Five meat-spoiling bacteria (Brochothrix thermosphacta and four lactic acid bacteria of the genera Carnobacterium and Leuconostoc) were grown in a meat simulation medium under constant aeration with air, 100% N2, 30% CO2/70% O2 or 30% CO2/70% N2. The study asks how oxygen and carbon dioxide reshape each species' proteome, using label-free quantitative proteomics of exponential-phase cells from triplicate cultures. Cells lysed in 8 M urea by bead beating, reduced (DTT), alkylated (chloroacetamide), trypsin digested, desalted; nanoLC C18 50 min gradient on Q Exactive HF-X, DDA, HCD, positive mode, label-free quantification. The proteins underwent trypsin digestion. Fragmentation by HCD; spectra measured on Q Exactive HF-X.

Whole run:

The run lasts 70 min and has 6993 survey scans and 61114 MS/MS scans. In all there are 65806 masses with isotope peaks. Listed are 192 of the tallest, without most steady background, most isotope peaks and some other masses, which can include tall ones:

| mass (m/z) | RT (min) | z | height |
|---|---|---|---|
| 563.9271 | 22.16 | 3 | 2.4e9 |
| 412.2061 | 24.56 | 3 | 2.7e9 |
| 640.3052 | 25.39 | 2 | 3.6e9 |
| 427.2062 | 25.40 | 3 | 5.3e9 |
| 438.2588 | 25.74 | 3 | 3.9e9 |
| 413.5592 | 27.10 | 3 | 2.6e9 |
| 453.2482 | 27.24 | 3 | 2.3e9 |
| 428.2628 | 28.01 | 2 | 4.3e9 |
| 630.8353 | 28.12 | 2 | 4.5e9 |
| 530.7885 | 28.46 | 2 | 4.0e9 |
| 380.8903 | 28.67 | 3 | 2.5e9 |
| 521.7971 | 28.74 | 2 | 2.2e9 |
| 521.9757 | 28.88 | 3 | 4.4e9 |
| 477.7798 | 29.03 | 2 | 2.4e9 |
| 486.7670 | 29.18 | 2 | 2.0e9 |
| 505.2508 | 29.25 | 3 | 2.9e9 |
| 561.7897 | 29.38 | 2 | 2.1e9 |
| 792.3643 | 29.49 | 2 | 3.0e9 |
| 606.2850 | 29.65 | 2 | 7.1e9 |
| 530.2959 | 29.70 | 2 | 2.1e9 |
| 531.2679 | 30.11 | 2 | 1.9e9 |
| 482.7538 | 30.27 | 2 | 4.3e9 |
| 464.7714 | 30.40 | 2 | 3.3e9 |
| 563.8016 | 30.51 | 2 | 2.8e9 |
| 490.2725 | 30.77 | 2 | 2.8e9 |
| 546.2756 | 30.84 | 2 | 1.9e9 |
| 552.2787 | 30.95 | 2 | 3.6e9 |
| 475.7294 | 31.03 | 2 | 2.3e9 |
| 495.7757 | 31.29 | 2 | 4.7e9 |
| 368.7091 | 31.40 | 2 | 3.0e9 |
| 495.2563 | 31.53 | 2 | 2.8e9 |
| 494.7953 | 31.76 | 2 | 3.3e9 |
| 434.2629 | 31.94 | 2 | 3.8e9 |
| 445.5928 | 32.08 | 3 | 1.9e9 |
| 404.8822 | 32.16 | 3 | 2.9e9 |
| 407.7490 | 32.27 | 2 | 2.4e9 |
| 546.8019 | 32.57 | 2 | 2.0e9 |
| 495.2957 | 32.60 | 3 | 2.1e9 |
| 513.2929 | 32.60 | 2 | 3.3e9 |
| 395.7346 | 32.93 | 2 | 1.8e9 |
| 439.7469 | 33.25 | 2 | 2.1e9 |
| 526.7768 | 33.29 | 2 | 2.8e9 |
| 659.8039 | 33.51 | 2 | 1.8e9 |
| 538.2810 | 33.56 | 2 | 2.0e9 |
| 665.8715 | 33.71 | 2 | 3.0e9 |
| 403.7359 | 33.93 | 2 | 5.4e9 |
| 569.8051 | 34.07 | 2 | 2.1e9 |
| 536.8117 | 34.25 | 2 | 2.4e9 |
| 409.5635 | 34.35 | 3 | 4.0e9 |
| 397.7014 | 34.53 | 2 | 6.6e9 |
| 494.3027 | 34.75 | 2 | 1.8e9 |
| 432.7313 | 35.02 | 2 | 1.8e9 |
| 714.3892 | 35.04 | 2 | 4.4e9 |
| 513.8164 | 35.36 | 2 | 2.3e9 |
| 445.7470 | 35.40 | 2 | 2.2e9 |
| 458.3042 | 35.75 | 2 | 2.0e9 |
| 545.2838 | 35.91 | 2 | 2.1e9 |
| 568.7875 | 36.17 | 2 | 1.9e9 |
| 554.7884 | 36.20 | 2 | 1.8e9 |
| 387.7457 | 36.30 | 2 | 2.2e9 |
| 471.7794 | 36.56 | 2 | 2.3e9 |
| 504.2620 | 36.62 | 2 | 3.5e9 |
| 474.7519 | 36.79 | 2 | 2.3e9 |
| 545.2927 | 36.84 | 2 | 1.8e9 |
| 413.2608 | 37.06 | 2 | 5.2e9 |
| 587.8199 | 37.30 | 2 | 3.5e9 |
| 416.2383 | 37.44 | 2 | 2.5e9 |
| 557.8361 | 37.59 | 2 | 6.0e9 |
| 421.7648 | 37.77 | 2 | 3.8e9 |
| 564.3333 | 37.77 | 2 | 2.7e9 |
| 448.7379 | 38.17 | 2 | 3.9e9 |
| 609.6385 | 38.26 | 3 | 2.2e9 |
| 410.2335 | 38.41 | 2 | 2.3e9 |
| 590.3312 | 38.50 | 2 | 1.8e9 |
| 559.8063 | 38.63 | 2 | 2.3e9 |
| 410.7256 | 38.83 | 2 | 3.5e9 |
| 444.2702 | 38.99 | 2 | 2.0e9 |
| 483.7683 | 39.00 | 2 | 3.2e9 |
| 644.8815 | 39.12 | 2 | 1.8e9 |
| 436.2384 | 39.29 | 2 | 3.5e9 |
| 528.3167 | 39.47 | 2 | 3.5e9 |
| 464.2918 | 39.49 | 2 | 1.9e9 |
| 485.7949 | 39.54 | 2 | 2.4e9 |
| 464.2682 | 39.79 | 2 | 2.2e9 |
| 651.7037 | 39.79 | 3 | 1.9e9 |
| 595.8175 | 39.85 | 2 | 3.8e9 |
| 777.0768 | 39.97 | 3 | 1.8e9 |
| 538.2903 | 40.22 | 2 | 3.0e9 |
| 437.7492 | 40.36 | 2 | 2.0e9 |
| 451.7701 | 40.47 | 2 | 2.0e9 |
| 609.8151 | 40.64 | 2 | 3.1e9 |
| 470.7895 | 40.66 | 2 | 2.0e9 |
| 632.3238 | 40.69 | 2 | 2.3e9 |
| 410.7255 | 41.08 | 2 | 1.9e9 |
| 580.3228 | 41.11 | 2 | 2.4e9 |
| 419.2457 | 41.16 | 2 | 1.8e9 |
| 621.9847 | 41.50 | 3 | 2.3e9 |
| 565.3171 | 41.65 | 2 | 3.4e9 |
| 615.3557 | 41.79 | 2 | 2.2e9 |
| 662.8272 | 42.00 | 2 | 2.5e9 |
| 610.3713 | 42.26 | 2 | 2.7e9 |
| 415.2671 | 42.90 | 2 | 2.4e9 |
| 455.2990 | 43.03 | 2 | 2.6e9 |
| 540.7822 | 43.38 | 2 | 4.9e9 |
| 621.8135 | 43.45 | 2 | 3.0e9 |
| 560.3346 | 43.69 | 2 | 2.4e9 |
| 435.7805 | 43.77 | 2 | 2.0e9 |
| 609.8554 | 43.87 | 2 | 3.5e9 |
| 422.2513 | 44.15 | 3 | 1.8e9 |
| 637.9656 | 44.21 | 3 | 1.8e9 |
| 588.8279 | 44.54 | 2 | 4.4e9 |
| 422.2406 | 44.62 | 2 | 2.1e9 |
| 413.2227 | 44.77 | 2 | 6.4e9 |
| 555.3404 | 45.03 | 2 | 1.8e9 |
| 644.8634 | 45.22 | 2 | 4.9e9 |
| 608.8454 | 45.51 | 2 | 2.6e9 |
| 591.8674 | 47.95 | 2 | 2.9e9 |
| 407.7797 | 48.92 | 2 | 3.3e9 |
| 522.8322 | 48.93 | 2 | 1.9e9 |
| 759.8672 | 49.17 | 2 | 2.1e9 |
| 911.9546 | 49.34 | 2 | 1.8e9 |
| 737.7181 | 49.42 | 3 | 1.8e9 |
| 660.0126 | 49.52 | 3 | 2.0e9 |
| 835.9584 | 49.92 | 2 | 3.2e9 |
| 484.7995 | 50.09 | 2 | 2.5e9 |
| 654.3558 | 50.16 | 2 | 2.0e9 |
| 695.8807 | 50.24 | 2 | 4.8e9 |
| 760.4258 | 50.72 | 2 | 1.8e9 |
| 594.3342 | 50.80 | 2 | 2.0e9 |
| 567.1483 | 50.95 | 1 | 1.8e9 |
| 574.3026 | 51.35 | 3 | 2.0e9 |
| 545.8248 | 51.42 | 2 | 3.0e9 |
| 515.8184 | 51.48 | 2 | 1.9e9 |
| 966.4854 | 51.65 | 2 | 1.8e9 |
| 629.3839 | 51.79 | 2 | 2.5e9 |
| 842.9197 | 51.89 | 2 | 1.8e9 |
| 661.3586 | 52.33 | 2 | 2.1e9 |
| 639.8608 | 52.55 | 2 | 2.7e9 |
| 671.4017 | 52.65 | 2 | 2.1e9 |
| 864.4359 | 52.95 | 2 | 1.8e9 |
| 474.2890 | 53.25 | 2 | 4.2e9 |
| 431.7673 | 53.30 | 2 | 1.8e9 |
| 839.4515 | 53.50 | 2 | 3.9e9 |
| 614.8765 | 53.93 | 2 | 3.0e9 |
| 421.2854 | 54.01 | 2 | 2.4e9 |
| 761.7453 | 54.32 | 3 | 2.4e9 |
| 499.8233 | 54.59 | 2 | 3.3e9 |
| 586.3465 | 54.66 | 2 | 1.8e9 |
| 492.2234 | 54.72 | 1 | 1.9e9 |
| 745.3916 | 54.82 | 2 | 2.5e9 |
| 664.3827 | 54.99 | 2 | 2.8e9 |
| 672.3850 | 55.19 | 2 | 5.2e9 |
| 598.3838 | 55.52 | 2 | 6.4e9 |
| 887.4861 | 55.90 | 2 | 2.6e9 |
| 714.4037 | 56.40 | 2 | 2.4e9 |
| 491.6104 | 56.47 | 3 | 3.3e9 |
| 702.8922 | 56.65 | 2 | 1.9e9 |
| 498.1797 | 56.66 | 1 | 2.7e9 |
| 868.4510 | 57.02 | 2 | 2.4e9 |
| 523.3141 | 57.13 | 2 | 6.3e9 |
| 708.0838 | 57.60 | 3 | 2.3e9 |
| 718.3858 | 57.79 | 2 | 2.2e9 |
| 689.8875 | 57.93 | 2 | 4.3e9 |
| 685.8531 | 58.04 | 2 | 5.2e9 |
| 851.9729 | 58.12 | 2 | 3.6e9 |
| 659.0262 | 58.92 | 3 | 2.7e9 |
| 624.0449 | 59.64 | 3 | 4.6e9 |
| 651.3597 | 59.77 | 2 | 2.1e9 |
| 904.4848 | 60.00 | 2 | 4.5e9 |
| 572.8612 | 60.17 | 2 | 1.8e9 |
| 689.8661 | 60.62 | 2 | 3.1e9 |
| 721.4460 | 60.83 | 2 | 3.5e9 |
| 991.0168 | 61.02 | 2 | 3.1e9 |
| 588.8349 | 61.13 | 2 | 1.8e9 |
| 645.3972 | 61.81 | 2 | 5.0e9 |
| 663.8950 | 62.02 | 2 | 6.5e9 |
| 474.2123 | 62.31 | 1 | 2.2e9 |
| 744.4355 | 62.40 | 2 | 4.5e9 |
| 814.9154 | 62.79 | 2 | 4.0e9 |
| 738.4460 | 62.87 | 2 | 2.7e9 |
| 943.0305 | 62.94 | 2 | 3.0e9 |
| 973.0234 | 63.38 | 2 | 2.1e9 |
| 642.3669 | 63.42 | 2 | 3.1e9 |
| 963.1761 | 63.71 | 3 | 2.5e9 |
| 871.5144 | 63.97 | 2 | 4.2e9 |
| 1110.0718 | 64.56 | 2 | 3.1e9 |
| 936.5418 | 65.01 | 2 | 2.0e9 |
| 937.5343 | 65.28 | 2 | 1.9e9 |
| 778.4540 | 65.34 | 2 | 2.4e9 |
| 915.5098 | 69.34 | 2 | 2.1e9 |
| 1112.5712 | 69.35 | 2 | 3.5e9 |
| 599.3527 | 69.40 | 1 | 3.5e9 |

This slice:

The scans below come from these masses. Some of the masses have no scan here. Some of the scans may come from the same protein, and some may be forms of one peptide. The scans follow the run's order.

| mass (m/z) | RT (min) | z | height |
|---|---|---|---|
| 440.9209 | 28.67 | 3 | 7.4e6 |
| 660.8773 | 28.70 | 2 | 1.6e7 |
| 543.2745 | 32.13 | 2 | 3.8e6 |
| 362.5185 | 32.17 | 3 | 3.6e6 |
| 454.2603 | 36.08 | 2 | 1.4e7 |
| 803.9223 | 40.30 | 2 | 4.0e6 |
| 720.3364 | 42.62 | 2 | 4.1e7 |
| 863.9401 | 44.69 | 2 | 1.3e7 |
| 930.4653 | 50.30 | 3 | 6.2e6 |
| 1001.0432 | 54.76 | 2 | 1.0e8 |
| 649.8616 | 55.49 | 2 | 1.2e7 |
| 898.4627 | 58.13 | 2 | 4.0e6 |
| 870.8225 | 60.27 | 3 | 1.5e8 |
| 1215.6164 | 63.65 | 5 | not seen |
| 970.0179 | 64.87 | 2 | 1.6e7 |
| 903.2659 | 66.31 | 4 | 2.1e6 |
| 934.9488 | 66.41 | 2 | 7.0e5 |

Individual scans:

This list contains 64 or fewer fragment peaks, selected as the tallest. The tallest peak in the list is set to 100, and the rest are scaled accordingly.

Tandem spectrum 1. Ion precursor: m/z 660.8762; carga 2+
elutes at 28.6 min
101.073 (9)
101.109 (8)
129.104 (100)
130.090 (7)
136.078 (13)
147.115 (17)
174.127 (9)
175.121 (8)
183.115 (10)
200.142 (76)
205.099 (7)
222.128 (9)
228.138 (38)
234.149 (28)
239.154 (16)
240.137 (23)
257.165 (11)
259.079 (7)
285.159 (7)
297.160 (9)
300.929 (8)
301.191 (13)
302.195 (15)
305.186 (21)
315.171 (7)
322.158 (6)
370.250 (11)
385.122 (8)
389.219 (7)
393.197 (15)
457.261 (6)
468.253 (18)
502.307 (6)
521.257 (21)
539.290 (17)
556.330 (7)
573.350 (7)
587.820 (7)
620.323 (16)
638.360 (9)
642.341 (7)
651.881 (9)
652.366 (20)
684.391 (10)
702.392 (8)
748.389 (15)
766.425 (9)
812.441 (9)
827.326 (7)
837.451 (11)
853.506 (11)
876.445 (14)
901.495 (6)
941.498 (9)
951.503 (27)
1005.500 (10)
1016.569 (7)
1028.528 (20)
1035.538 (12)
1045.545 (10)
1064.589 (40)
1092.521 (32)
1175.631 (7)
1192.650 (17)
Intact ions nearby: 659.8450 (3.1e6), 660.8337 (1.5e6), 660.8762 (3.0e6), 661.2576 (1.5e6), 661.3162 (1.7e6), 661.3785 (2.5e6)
Labelled peaks:
- y1, 147.115
- y2, 234.149
- y3, 305.186
- y4, 468.253
- y5, 539.290
- y6, 638.360
- y7, 766.425
- y8, 837.451
- y9, 951.503
- y10, 1064.589
- y11, 1192.650
- b2, 257.165
- b3, 370.250
- b8, 853.506
- b9, 1016.569
- b11^2+, 587.820
- y1-H2O, 129.104
- y1-NH3, 130.090
- y11-NH3, 1175.631
- b2-H2O, 239.154
- b2-NH3, 240.137
- a1, 101.109
- p-NH3^2+, 652.366
- immonium Q, 101.073
- immonium Y, 136.078
Hits:
1. KQINAQVAYASK (confidence 0.99)
Another precursor seems to contribute: EM[Oxidation]GSAQEALNQK, 2+, precursor 661.32. Ions: y3 389.219, y4 502.307, y6 702.392, y10 1045.545

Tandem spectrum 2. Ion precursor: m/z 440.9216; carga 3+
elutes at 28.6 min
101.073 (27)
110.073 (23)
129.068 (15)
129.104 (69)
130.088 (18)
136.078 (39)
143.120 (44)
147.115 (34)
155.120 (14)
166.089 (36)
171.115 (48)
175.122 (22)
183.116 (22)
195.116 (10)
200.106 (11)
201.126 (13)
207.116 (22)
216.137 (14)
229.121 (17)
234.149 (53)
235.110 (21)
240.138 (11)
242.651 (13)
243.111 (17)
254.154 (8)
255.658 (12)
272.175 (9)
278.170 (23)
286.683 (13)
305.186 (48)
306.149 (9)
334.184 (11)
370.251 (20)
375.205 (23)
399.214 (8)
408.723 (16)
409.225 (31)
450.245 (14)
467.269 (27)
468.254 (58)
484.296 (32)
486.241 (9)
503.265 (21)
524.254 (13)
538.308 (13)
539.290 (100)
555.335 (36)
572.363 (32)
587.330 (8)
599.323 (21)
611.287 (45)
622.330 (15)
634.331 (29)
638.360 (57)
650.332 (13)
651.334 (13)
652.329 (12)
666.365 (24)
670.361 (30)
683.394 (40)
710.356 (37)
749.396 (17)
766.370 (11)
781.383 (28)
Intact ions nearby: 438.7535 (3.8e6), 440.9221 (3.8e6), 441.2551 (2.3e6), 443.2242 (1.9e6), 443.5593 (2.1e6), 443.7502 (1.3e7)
The same neutral mass as scan 1, at another charge and at about the same time. Recurring here: that scan's b3, y1, y2, y3, y4, y5 and y6.
Labelled peaks:
- y1, 147.115
- y2, 234.149
- y3, 305.186
- y4, 468.254
- y5, 539.290
- y6, 638.360
- b3, 370.251
- b4, 484.296
- b4^2+, 242.651
- b5, 555.335
- b5^2+, 278.170
- b6, 683.394
- y1-H2O, 129.104
- y1-NH3, 130.088
- y2-H2O, 216.137
- y4-H2O, 450.245
- y7-NH3, 749.396
- y7-NH3^2+, 375.205
- b2-NH3, 240.138
- b4-NH3, 467.269
- b5-NH3, 538.308
- b6-NH3, 666.365
- int(VA-CO), 143.120
- int(VA), 171.115
- int(AQ), 200.106
- int(AY-CO), 207.116
- int(AY), 235.110
- int(AYA), 306.149
- int(VAY), 334.184
- immonium Q, 101.073
- immonium Y, 136.078
Hits:
1. KQINAQVAYASK (confidence 0.99)

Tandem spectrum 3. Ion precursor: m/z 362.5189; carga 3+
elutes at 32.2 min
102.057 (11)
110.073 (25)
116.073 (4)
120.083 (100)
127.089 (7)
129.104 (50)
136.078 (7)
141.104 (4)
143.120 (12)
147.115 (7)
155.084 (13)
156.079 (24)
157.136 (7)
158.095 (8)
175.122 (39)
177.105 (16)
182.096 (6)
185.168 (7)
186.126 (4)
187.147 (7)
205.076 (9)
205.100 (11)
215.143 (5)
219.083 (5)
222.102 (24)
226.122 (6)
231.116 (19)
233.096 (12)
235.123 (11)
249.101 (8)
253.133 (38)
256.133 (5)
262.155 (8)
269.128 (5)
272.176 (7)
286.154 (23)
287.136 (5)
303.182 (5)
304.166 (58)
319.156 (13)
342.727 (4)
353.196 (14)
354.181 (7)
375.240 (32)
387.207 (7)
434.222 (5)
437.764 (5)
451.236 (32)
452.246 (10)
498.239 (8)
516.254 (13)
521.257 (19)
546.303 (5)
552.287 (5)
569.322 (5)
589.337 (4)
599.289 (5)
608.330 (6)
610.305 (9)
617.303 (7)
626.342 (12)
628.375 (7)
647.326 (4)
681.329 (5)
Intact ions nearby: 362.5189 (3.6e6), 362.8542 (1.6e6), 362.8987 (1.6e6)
Labelled peaks:
- y1, 175.122
- y2, 304.166
- y3, 451.236
- y3^2+, 226.122
- y4, 552.287
- y5, 681.329
- y1-NH3, 158.095
- y2-H2O, 286.154
- y2-NH3, 287.136
- b3-H2O, 387.207
- b4-H2O, 516.254
- b5-H2O, 617.303
- a1, 102.057
- immonium F, 120.083
Hits:
1. EFKETFER (confidence 0.99)

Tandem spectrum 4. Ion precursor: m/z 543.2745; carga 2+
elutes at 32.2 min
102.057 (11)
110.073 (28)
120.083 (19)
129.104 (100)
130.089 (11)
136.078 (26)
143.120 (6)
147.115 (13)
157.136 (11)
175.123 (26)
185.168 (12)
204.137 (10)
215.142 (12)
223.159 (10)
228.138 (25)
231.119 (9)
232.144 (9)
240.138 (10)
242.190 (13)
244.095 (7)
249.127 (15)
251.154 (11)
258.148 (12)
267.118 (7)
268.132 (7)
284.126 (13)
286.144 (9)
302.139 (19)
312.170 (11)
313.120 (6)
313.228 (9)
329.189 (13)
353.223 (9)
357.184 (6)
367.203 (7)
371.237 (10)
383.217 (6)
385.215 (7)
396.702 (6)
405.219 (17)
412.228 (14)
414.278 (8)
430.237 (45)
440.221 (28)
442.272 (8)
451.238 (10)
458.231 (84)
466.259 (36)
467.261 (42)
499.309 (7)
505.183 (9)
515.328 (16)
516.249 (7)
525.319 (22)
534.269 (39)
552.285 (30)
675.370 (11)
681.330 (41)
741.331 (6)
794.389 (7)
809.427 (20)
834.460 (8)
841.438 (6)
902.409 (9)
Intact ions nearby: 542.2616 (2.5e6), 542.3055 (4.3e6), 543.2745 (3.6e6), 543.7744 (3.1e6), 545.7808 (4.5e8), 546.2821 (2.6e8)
The same neutral mass as scan 3, at another charge and at about the same time. Recurring here: that scan's y1, y3, y4 and y5.
Labelled peaks:
- y1, 175.123
- y3, 451.238
- y4, 552.285
- y5, 681.330
- y6, 809.427
- b3, 405.219
- y4-NH3^2+, 268.132
- y6-NH3^2+, 396.702
- b4-H2O, 516.249
- a1, 102.057
- a2, 249.127
- p-H2O^2+, 534.269
- immonium F, 120.083
Hits:
1. EFKETFER (confidence 0.95)

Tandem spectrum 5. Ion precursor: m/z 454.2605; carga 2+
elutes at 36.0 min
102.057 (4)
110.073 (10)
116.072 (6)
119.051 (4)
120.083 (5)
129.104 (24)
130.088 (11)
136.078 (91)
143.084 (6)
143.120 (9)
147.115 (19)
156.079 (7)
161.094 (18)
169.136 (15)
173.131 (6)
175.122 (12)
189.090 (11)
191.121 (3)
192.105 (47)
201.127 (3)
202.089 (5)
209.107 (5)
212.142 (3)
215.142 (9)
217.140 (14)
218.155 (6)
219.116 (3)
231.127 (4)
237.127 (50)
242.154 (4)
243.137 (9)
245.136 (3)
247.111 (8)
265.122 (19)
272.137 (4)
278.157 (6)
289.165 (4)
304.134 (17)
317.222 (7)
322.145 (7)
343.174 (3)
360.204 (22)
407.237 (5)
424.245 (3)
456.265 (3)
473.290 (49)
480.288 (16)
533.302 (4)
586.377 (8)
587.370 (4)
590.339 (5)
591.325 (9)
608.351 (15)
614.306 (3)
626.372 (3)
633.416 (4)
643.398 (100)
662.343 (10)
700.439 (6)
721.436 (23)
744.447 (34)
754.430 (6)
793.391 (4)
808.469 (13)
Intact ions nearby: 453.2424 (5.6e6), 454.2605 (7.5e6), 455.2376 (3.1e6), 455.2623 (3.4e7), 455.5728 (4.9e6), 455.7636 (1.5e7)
Labelled peaks:
- y1, 175.122
- y2, 289.165
- y3, 360.204
- y4, 473.290
- y5, 586.377
- y6, 643.398
- y7, 744.447
- b2, 265.122
- b3, 322.145
- y2-NH3, 272.137
- y3-NH3, 343.174
- y4-NH3, 456.265
- y6-NH3, 626.372
- b2-H2O, 247.111
- b3-H2O, 304.134
- a2, 237.127
- immonium Y, 136.078
Hits:
1. YTGILANR (confidence 0.99)

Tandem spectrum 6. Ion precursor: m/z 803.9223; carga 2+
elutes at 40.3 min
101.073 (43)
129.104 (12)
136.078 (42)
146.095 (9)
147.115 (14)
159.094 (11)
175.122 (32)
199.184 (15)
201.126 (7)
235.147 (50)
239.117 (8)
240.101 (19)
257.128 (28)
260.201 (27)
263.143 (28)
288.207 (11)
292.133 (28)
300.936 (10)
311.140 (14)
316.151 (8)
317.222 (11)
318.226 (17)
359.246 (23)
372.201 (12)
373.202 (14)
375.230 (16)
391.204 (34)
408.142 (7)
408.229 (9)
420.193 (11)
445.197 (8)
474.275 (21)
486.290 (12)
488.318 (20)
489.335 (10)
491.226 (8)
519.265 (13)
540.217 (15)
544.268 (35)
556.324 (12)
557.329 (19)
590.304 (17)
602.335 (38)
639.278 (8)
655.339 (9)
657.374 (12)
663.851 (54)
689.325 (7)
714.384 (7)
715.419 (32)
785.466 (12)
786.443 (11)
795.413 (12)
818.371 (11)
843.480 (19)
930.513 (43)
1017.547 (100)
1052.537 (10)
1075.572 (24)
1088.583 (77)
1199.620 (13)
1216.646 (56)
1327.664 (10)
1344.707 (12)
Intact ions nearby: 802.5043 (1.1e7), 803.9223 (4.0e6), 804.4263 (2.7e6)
Labelled peaks:
- y1, 175.122
- y2, 288.207
- y3, 359.246
- y4, 474.275
- y5, 602.335
- y6, 715.419
- y7, 843.480
- y8, 930.513
- y9, 1017.547
- y10, 1088.583
- y11, 1216.646
- y12, 1344.707
- b2, 263.143
- b3, 391.204
- b4, 519.265
- b5, 590.304
- y11-NH3, 1199.620
- y12-H2O^2+, 663.851
- a2, 235.147
- p-NH3^2+, 795.413
- int(QQ), 257.128
- int(YQ), 292.133
- int(YQQ), 420.193
- immonium Q, 101.073
- immonium Y, 136.078
Hits:
1. VYQQASSQIQDAIR (confidence 0.99)

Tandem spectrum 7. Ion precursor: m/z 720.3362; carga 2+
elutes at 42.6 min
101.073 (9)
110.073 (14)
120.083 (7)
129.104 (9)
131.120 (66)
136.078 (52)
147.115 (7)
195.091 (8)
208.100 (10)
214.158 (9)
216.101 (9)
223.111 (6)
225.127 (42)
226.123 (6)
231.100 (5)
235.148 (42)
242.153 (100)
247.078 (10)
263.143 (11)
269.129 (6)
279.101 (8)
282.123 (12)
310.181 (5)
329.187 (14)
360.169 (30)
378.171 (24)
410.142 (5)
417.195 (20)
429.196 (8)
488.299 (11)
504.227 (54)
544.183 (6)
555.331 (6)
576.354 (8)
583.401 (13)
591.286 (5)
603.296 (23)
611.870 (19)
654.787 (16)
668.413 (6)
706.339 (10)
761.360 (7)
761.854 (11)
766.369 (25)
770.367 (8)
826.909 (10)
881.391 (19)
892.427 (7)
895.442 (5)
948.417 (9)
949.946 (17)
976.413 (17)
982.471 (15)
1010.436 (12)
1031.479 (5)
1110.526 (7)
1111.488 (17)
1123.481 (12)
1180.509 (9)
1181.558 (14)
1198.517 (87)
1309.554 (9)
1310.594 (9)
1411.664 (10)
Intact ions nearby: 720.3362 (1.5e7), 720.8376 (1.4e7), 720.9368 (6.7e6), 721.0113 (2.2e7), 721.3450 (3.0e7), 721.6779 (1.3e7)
Labelled peaks:
- y2, 223.111
- y3, 360.169
- y4, 417.195
- y5, 504.227
- y6, 603.296
- y7, 766.369
- y8, 881.391
- y9, 1010.436
- y10, 1111.488
- y11, 1198.517
- b2, 242.153
- b3, 329.187
- y11-H2O, 1180.509
- y12-NH3, 1309.554
- y12-H2O^2+, 654.787
- b2-NH3, 225.127
- a2, 214.158
- int(GH), 195.091
- int(QS), 216.101
- int(TE), 231.100
- int(YV-CO), 235.148
- int(YV), 263.143
- int(DY), 279.101
- int(SGH), 282.123
- int(DYV), 378.171
- int(SGHF), 429.196
- immonium Q, 101.073
- immonium H, 110.073
- immonium F, 120.083
- immonium Y, 136.078
Hits:
1. IQSTEDYVSGHFG (confidence 0.99)

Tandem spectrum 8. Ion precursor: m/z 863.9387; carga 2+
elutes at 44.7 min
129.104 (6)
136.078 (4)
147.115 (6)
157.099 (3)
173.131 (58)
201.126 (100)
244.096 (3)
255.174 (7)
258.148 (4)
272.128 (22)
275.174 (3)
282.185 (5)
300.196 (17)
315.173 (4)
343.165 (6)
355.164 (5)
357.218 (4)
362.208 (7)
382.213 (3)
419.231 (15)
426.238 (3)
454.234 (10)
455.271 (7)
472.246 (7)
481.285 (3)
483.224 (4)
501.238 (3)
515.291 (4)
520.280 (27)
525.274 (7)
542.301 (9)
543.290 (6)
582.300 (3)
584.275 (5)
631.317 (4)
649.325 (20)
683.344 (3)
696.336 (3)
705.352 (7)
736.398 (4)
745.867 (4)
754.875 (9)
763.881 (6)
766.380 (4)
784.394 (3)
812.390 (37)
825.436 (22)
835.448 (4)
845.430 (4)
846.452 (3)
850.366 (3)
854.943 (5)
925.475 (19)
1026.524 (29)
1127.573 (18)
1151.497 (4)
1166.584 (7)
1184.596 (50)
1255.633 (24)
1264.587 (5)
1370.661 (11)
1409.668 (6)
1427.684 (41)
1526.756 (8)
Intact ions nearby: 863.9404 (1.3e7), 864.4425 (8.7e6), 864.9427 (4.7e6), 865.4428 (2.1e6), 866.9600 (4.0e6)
Labelled peaks:
- y1, 147.115
- y2, 275.174
- y3, 362.208
- y4, 419.231
- y5, 520.280
- y6, 649.325
- y7, 812.390
- y8, 925.475
- y9, 1026.524
- y10, 1127.573
- y11, 1184.596
- y12, 1255.633
- y13, 1370.661
- y14, 1427.684
- y15, 1526.756
- y15^2+, 763.881
- b2, 201.126
- b3, 300.196
- b4, 357.218
- b5, 472.246
- b6, 543.290
- y1-H2O, 129.104
- y2-NH3, 258.148
- y6-H2O, 631.317
- y11-H2O, 1166.584
- y14-H2O, 1409.668
- y15-H2O^2+, 754.875
- b3-H2O, 282.185
- b5-H2O, 454.234
- b6-H2O, 525.274
- b7-H2O, 582.300
- b8-H2O, 683.344
- b9-H2O, 784.394
- a2, 173.131
- a6, 515.291
- p-H2O^2+, 854.943
- int(VG), 157.099
- int(GDA), 244.096
- int(VGD), 272.128
- int(VGDA), 343.165
- immonium Y, 136.078
Hits:
1. SLVGDAGTTLYETGSQK (confidence 0.99)

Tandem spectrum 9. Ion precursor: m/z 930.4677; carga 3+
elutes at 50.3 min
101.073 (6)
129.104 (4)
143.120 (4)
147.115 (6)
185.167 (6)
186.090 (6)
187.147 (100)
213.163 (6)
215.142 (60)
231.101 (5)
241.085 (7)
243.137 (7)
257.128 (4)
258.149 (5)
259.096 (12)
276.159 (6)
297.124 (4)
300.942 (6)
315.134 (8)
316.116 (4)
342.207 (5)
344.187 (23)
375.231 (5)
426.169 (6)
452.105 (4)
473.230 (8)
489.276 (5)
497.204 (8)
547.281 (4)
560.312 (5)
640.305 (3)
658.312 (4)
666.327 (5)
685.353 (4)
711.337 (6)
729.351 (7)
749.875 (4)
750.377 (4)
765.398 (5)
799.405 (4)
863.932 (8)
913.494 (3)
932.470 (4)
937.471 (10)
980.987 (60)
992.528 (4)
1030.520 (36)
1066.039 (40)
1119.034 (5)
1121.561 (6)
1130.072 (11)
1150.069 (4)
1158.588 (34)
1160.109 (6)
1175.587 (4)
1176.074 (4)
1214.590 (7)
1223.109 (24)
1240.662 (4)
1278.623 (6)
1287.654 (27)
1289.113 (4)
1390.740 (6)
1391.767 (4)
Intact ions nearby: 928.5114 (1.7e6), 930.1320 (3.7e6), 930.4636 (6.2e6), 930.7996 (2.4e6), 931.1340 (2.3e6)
Labelled peaks: none
Hits: no peptide assigned

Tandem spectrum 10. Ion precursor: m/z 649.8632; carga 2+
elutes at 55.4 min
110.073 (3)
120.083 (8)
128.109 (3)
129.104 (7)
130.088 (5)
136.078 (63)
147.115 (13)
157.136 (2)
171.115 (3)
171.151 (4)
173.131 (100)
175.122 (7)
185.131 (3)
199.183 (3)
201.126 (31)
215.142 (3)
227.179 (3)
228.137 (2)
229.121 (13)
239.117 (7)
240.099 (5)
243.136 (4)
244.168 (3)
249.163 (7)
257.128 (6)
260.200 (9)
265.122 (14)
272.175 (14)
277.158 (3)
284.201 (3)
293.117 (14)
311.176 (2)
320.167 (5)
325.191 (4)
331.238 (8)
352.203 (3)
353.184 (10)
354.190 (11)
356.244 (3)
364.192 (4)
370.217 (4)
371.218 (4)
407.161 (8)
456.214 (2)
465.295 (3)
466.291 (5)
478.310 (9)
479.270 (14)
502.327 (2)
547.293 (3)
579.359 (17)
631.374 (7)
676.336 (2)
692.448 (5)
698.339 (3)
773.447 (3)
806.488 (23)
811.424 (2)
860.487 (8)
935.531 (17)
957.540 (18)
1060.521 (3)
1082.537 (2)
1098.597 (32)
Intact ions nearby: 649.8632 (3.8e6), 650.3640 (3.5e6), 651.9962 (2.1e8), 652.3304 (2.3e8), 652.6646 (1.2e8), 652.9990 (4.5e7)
Labelled peaks:
- y1, 147.115
- y2, 260.200
- y3, 331.238
- y4, 478.310
- y5, 579.359
- y6, 692.448
- y7, 806.488
- y8, 935.531
- y9, 1098.597
- b2, 201.126
- b3, 364.192
- y1-H2O, 129.104
- y1-NH3, 130.088
- a2, 173.131
- int(AL-CO), 157.136
- int(AL), 185.131
- int(IT), 215.142
- int(NI), 228.137
- int(IY-CO), 249.163
- int(YE-CO), 265.122
- int(IY), 277.158
- int(YE), 293.117
- int(TFA), 320.167
- int(YEN), 407.161
- immonium F, 120.083
- immonium Y, 136.078
Hits:
1. SIYENITFALK (confidence 0.99)

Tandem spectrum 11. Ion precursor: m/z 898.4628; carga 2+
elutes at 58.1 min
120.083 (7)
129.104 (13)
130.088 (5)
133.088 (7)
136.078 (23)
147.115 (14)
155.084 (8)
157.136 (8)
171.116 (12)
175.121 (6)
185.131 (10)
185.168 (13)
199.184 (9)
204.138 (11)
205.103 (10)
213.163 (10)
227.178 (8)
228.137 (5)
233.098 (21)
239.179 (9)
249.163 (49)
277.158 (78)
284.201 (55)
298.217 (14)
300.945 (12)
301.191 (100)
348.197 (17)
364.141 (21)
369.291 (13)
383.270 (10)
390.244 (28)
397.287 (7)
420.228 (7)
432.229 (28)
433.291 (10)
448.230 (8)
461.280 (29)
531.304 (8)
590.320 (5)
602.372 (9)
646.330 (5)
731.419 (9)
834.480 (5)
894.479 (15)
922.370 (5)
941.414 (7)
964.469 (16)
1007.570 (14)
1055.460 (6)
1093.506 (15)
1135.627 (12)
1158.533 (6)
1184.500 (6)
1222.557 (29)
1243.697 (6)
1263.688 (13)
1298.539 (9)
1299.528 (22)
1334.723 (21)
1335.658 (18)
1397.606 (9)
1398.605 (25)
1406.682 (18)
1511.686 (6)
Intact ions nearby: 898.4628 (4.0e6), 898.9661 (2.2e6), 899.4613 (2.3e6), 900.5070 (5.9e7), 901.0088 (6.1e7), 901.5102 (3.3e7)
Labelled peaks:
- y1, 147.115
- y2, 204.138
- y3, 301.191
- y4, 432.229
- y5, 531.304
- y6, 646.330
- y9, 964.469
- y10, 1093.506
- y11, 1222.557
- y13, 1406.682
- b2, 277.158
- b3, 390.244
- b4, 461.280
- y1-H2O, 129.104
- y1-NH3, 130.088
- a2, 249.163
- int(PG), 155.084
- int(IA-CO), 157.136
- int(IA), 185.131
- int(LI-CO), 199.184
- int(LI), 227.178
- int(LIA), 298.217
- immonium F, 120.083
- immonium Y, 136.078
Hits:
1. YLIAIEEGNFDVMPGK (confidence 0.99)
Another precursor seems to contribute: TMMVAQQLYEGISLGR, 2+, precursor 898.96. Ions: y1 175.121, b2 233.098, b3 364.141, y6 602.372, y7 731.419, y8 894.479, y9 1007.570, y10 1135.627, y11 1263.688, y12 1334.723

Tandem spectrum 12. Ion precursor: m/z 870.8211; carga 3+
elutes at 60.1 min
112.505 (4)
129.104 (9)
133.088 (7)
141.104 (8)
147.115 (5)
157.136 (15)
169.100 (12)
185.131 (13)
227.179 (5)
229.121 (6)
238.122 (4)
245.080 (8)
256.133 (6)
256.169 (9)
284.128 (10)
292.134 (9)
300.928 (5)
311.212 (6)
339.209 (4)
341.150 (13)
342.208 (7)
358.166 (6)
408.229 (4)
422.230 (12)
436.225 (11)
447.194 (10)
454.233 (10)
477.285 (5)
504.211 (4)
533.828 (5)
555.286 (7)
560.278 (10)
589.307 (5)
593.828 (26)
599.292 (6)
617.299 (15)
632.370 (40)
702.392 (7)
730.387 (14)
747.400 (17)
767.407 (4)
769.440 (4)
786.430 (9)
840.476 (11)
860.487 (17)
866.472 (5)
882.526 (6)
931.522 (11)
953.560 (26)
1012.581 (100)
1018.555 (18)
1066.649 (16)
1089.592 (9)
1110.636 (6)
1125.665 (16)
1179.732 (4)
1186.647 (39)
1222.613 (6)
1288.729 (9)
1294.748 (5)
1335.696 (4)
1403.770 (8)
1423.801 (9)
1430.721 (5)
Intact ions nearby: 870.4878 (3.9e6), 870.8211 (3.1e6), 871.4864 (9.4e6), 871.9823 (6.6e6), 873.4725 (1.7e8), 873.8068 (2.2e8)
Labelled peaks:
- y1, 147.115
- y4, 422.230
- y6, 632.370
- y7, 747.400
- y8, 860.487
- y9, 931.522
- y10, 1018.555
- y11, 1089.592
- y12, 1186.647
- y12^2+, 593.828
- y14, 1430.721
- b2, 185.131
- b3, 256.169
- b8, 840.476
- b9, 953.560
- b9^2+, 477.285
- b10, 1066.649
- b10^2+, 533.828
- b11, 1179.732
- b13, 1423.801
- y1-H2O, 129.104
- a2, 157.136
- int(PA-CO), 141.104
- int(PA), 169.100
- int(IL), 227.179
- int(DI), 229.121
- int(PAS-H2O), 238.122
- int(DE), 245.080
- int(PAS), 256.133
- int(DIL), 342.208
- int(LDE), 358.166
- int(PASALD), 555.286
Hits:
1. AIAMKPDILLLDEPASALDPISTSK as its M+1 isotope (confidence 0.99)

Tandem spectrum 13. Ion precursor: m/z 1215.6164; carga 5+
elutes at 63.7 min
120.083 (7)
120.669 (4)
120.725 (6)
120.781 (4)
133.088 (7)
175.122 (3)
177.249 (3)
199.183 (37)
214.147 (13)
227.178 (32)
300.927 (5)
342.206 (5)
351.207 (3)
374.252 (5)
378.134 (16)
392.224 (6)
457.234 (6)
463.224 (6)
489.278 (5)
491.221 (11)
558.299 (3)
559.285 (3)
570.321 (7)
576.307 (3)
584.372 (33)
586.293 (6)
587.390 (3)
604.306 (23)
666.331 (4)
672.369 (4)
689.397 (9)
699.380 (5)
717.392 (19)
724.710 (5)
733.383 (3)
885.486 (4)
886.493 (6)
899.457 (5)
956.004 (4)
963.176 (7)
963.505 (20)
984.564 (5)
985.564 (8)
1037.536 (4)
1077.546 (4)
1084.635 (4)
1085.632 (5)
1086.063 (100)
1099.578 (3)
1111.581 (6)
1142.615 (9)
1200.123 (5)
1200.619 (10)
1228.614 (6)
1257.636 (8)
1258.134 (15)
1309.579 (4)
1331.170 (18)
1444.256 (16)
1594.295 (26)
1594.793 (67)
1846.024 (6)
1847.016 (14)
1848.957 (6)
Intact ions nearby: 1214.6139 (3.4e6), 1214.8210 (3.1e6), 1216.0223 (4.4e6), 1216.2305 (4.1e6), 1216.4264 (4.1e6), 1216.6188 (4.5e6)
Labelled peaks: none
Hits: unidentified

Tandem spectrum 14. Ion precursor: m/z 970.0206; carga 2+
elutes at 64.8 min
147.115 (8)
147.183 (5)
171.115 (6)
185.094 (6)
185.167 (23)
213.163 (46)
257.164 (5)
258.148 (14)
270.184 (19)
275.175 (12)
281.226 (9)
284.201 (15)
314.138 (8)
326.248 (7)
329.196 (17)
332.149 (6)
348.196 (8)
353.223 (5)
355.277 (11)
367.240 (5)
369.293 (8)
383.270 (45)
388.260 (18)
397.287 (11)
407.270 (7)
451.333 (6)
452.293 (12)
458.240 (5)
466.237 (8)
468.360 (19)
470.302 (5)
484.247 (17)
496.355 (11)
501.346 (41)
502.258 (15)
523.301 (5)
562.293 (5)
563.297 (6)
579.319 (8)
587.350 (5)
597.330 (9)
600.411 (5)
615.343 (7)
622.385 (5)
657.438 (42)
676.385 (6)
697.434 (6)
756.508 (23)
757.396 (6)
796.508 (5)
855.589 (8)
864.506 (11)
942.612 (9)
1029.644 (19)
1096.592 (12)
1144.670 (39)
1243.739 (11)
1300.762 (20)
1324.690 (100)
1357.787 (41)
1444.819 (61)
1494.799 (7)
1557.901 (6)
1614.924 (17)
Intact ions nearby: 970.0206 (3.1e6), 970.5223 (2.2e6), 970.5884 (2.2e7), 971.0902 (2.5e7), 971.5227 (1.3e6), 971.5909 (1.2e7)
Labelled peaks:
- y3, 329.196
- y4, 458.240
- y9, 1096.592
- y11, 1324.690
- y13, 1494.799
- b3, 332.149
- b5, 502.258
- b6, 615.343
- b2-H2O, 185.094
- b3-H2O, 314.138
- b5-H2O, 484.247
- b6-H2O, 597.330
- a6, 587.350
- int(LGI), 284.201
Hits:
1. TTELGIPMPEIWLEPGR (confidence 0.99)

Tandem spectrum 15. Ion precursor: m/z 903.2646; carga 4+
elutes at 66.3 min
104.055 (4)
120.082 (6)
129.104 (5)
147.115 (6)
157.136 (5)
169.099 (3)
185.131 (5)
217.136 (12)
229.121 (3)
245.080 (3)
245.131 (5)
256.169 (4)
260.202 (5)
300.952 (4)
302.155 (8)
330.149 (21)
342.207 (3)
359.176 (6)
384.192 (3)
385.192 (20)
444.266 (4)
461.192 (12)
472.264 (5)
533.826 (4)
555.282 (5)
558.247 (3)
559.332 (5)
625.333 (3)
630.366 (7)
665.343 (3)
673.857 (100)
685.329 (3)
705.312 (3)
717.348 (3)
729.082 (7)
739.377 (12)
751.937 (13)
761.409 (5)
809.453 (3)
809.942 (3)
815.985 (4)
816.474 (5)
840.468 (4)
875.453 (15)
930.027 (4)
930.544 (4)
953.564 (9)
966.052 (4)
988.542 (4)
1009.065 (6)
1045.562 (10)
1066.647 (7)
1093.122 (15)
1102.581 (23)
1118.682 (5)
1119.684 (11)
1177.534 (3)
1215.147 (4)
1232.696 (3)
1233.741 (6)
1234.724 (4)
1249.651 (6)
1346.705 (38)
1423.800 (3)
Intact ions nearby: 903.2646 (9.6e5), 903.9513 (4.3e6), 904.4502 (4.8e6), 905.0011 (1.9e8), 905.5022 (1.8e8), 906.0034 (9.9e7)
Labelled peaks:
- y1, 147.115
- y2, 260.202
- y15^2+, 815.985
- y17^2+, 930.027
- y19^2+, 1009.065
- y21^2+, 1093.122
- y21^3+, 729.082
- y23^2+, 1215.147
- b2, 185.131
- b3, 256.169
- b8, 840.468
- b9, 953.564
- b10, 1066.647
- b10^2+, 533.826
- b13, 1423.800
- y1-H2O, 129.104
- b14-H2O^2+, 751.937
- a2, 157.136
- immonium M, 104.055
Hits:
1. AIAMKPDILLLDEPASALDPISTSKVEDTLLSLK as its M+2 isotope (confidence 0.90)

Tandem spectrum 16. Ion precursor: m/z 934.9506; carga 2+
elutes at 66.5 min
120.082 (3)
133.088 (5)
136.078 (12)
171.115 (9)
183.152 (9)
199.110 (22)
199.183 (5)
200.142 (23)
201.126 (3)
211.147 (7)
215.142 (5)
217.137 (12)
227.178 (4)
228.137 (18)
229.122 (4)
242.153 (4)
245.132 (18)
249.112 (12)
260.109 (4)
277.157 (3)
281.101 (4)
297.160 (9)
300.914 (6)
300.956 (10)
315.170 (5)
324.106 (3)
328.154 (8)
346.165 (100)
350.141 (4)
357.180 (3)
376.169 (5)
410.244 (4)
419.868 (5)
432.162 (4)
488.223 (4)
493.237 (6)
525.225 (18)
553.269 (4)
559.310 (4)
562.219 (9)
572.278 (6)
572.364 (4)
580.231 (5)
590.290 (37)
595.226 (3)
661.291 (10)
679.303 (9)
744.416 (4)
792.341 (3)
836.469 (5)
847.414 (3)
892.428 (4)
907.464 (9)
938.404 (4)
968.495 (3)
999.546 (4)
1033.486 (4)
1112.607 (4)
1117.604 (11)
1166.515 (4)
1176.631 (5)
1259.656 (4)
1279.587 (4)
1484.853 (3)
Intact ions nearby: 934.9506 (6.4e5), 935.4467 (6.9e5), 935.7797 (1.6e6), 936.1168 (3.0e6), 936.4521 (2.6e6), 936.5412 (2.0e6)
Labelled peaks:
- y2, 249.112
- y3, 346.165
- y4, 493.237
- y5, 590.290
- b5, 580.231
- b6, 679.303
- b8, 938.404
- b10, 1166.515
- y3-H2O, 328.154
- y5-H2O, 572.278
- b5-H2O, 562.219
- b6-H2O, 661.291
- b7-H2O, 792.341
- b9-H2O, 1033.486
- int(PT-CO), 171.115
- int(IP-CO), 183.152
- int(PT), 199.110
- int(LD-CO), 201.126
- int(IP), 211.147
- int(PF-CO), 217.137
- int(LD), 229.122
- int(QL), 242.153
- int(PF), 245.132
- int(MQ), 260.109
- int(YAD), 350.141
- int(QLD), 357.180
- int(MQLD), 488.223
- immonium F, 120.082
- immonium Y, 136.078
Hits:
1. ETYADVMQLDIPFPTE (confidence 0.99)

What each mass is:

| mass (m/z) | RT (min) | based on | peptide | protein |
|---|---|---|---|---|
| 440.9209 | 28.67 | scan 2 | KQINAQVAYASK | lysA |
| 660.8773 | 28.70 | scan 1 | KQINAQVAYASK | lysA |
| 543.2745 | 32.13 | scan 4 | EFKETFER | lysA |
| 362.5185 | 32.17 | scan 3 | EFKETFER | lysA |
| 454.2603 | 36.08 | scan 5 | YTGILANR | lysA |
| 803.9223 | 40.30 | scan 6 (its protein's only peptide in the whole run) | VYQQASSQIQDAIR | ESAT-6-like protein (A0AAW8RA09) (rests on one peptide) |
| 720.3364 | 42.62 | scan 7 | IQSTEDYVSGHFG | pstB |
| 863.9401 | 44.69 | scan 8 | SLVGDAGTTLYETGSQK | lysA |
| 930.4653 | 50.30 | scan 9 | no label | - |
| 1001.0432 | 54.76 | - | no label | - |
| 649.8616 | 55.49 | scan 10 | SIYENITFALK | pstB |
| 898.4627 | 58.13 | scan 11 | YLIAIEEGNFDVMPGK | Helix-turn-helix domain-containing protein (A0A2R8A1L5) |
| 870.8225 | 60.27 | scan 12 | AIAMKPDILLLDEPASALDPISTSK as its M+1 isotope | pstB |
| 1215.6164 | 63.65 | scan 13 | no label | - |
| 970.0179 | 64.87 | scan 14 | TTELGIPMPEIWLEPGR | lysA |
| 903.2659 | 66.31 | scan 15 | AIAMKPDILLLDEPASALDPISTSKVEDTLLSLK as its M+2 isotope | pstB |
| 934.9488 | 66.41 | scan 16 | ETYADVMQLDIPFPTE | lysA |

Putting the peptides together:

- Scans 1, 2, 3, 4, 5, 8, 14 and 16: 6 peptides of Diaminopimelate decarboxylase (lysA, A0A7Z8CXN0). These scans cover residues 50-69, 280-313, 341-348 and 424-439 of its 439 residues.
- Scans 7, 10, 12 and 15: 4 peptides of Phosphate ABC transporter ATP-binding protein (pstB, A0A5F0N6M6). These scans cover residues 104-114, 165-198 and 243-255 of its 255 residues.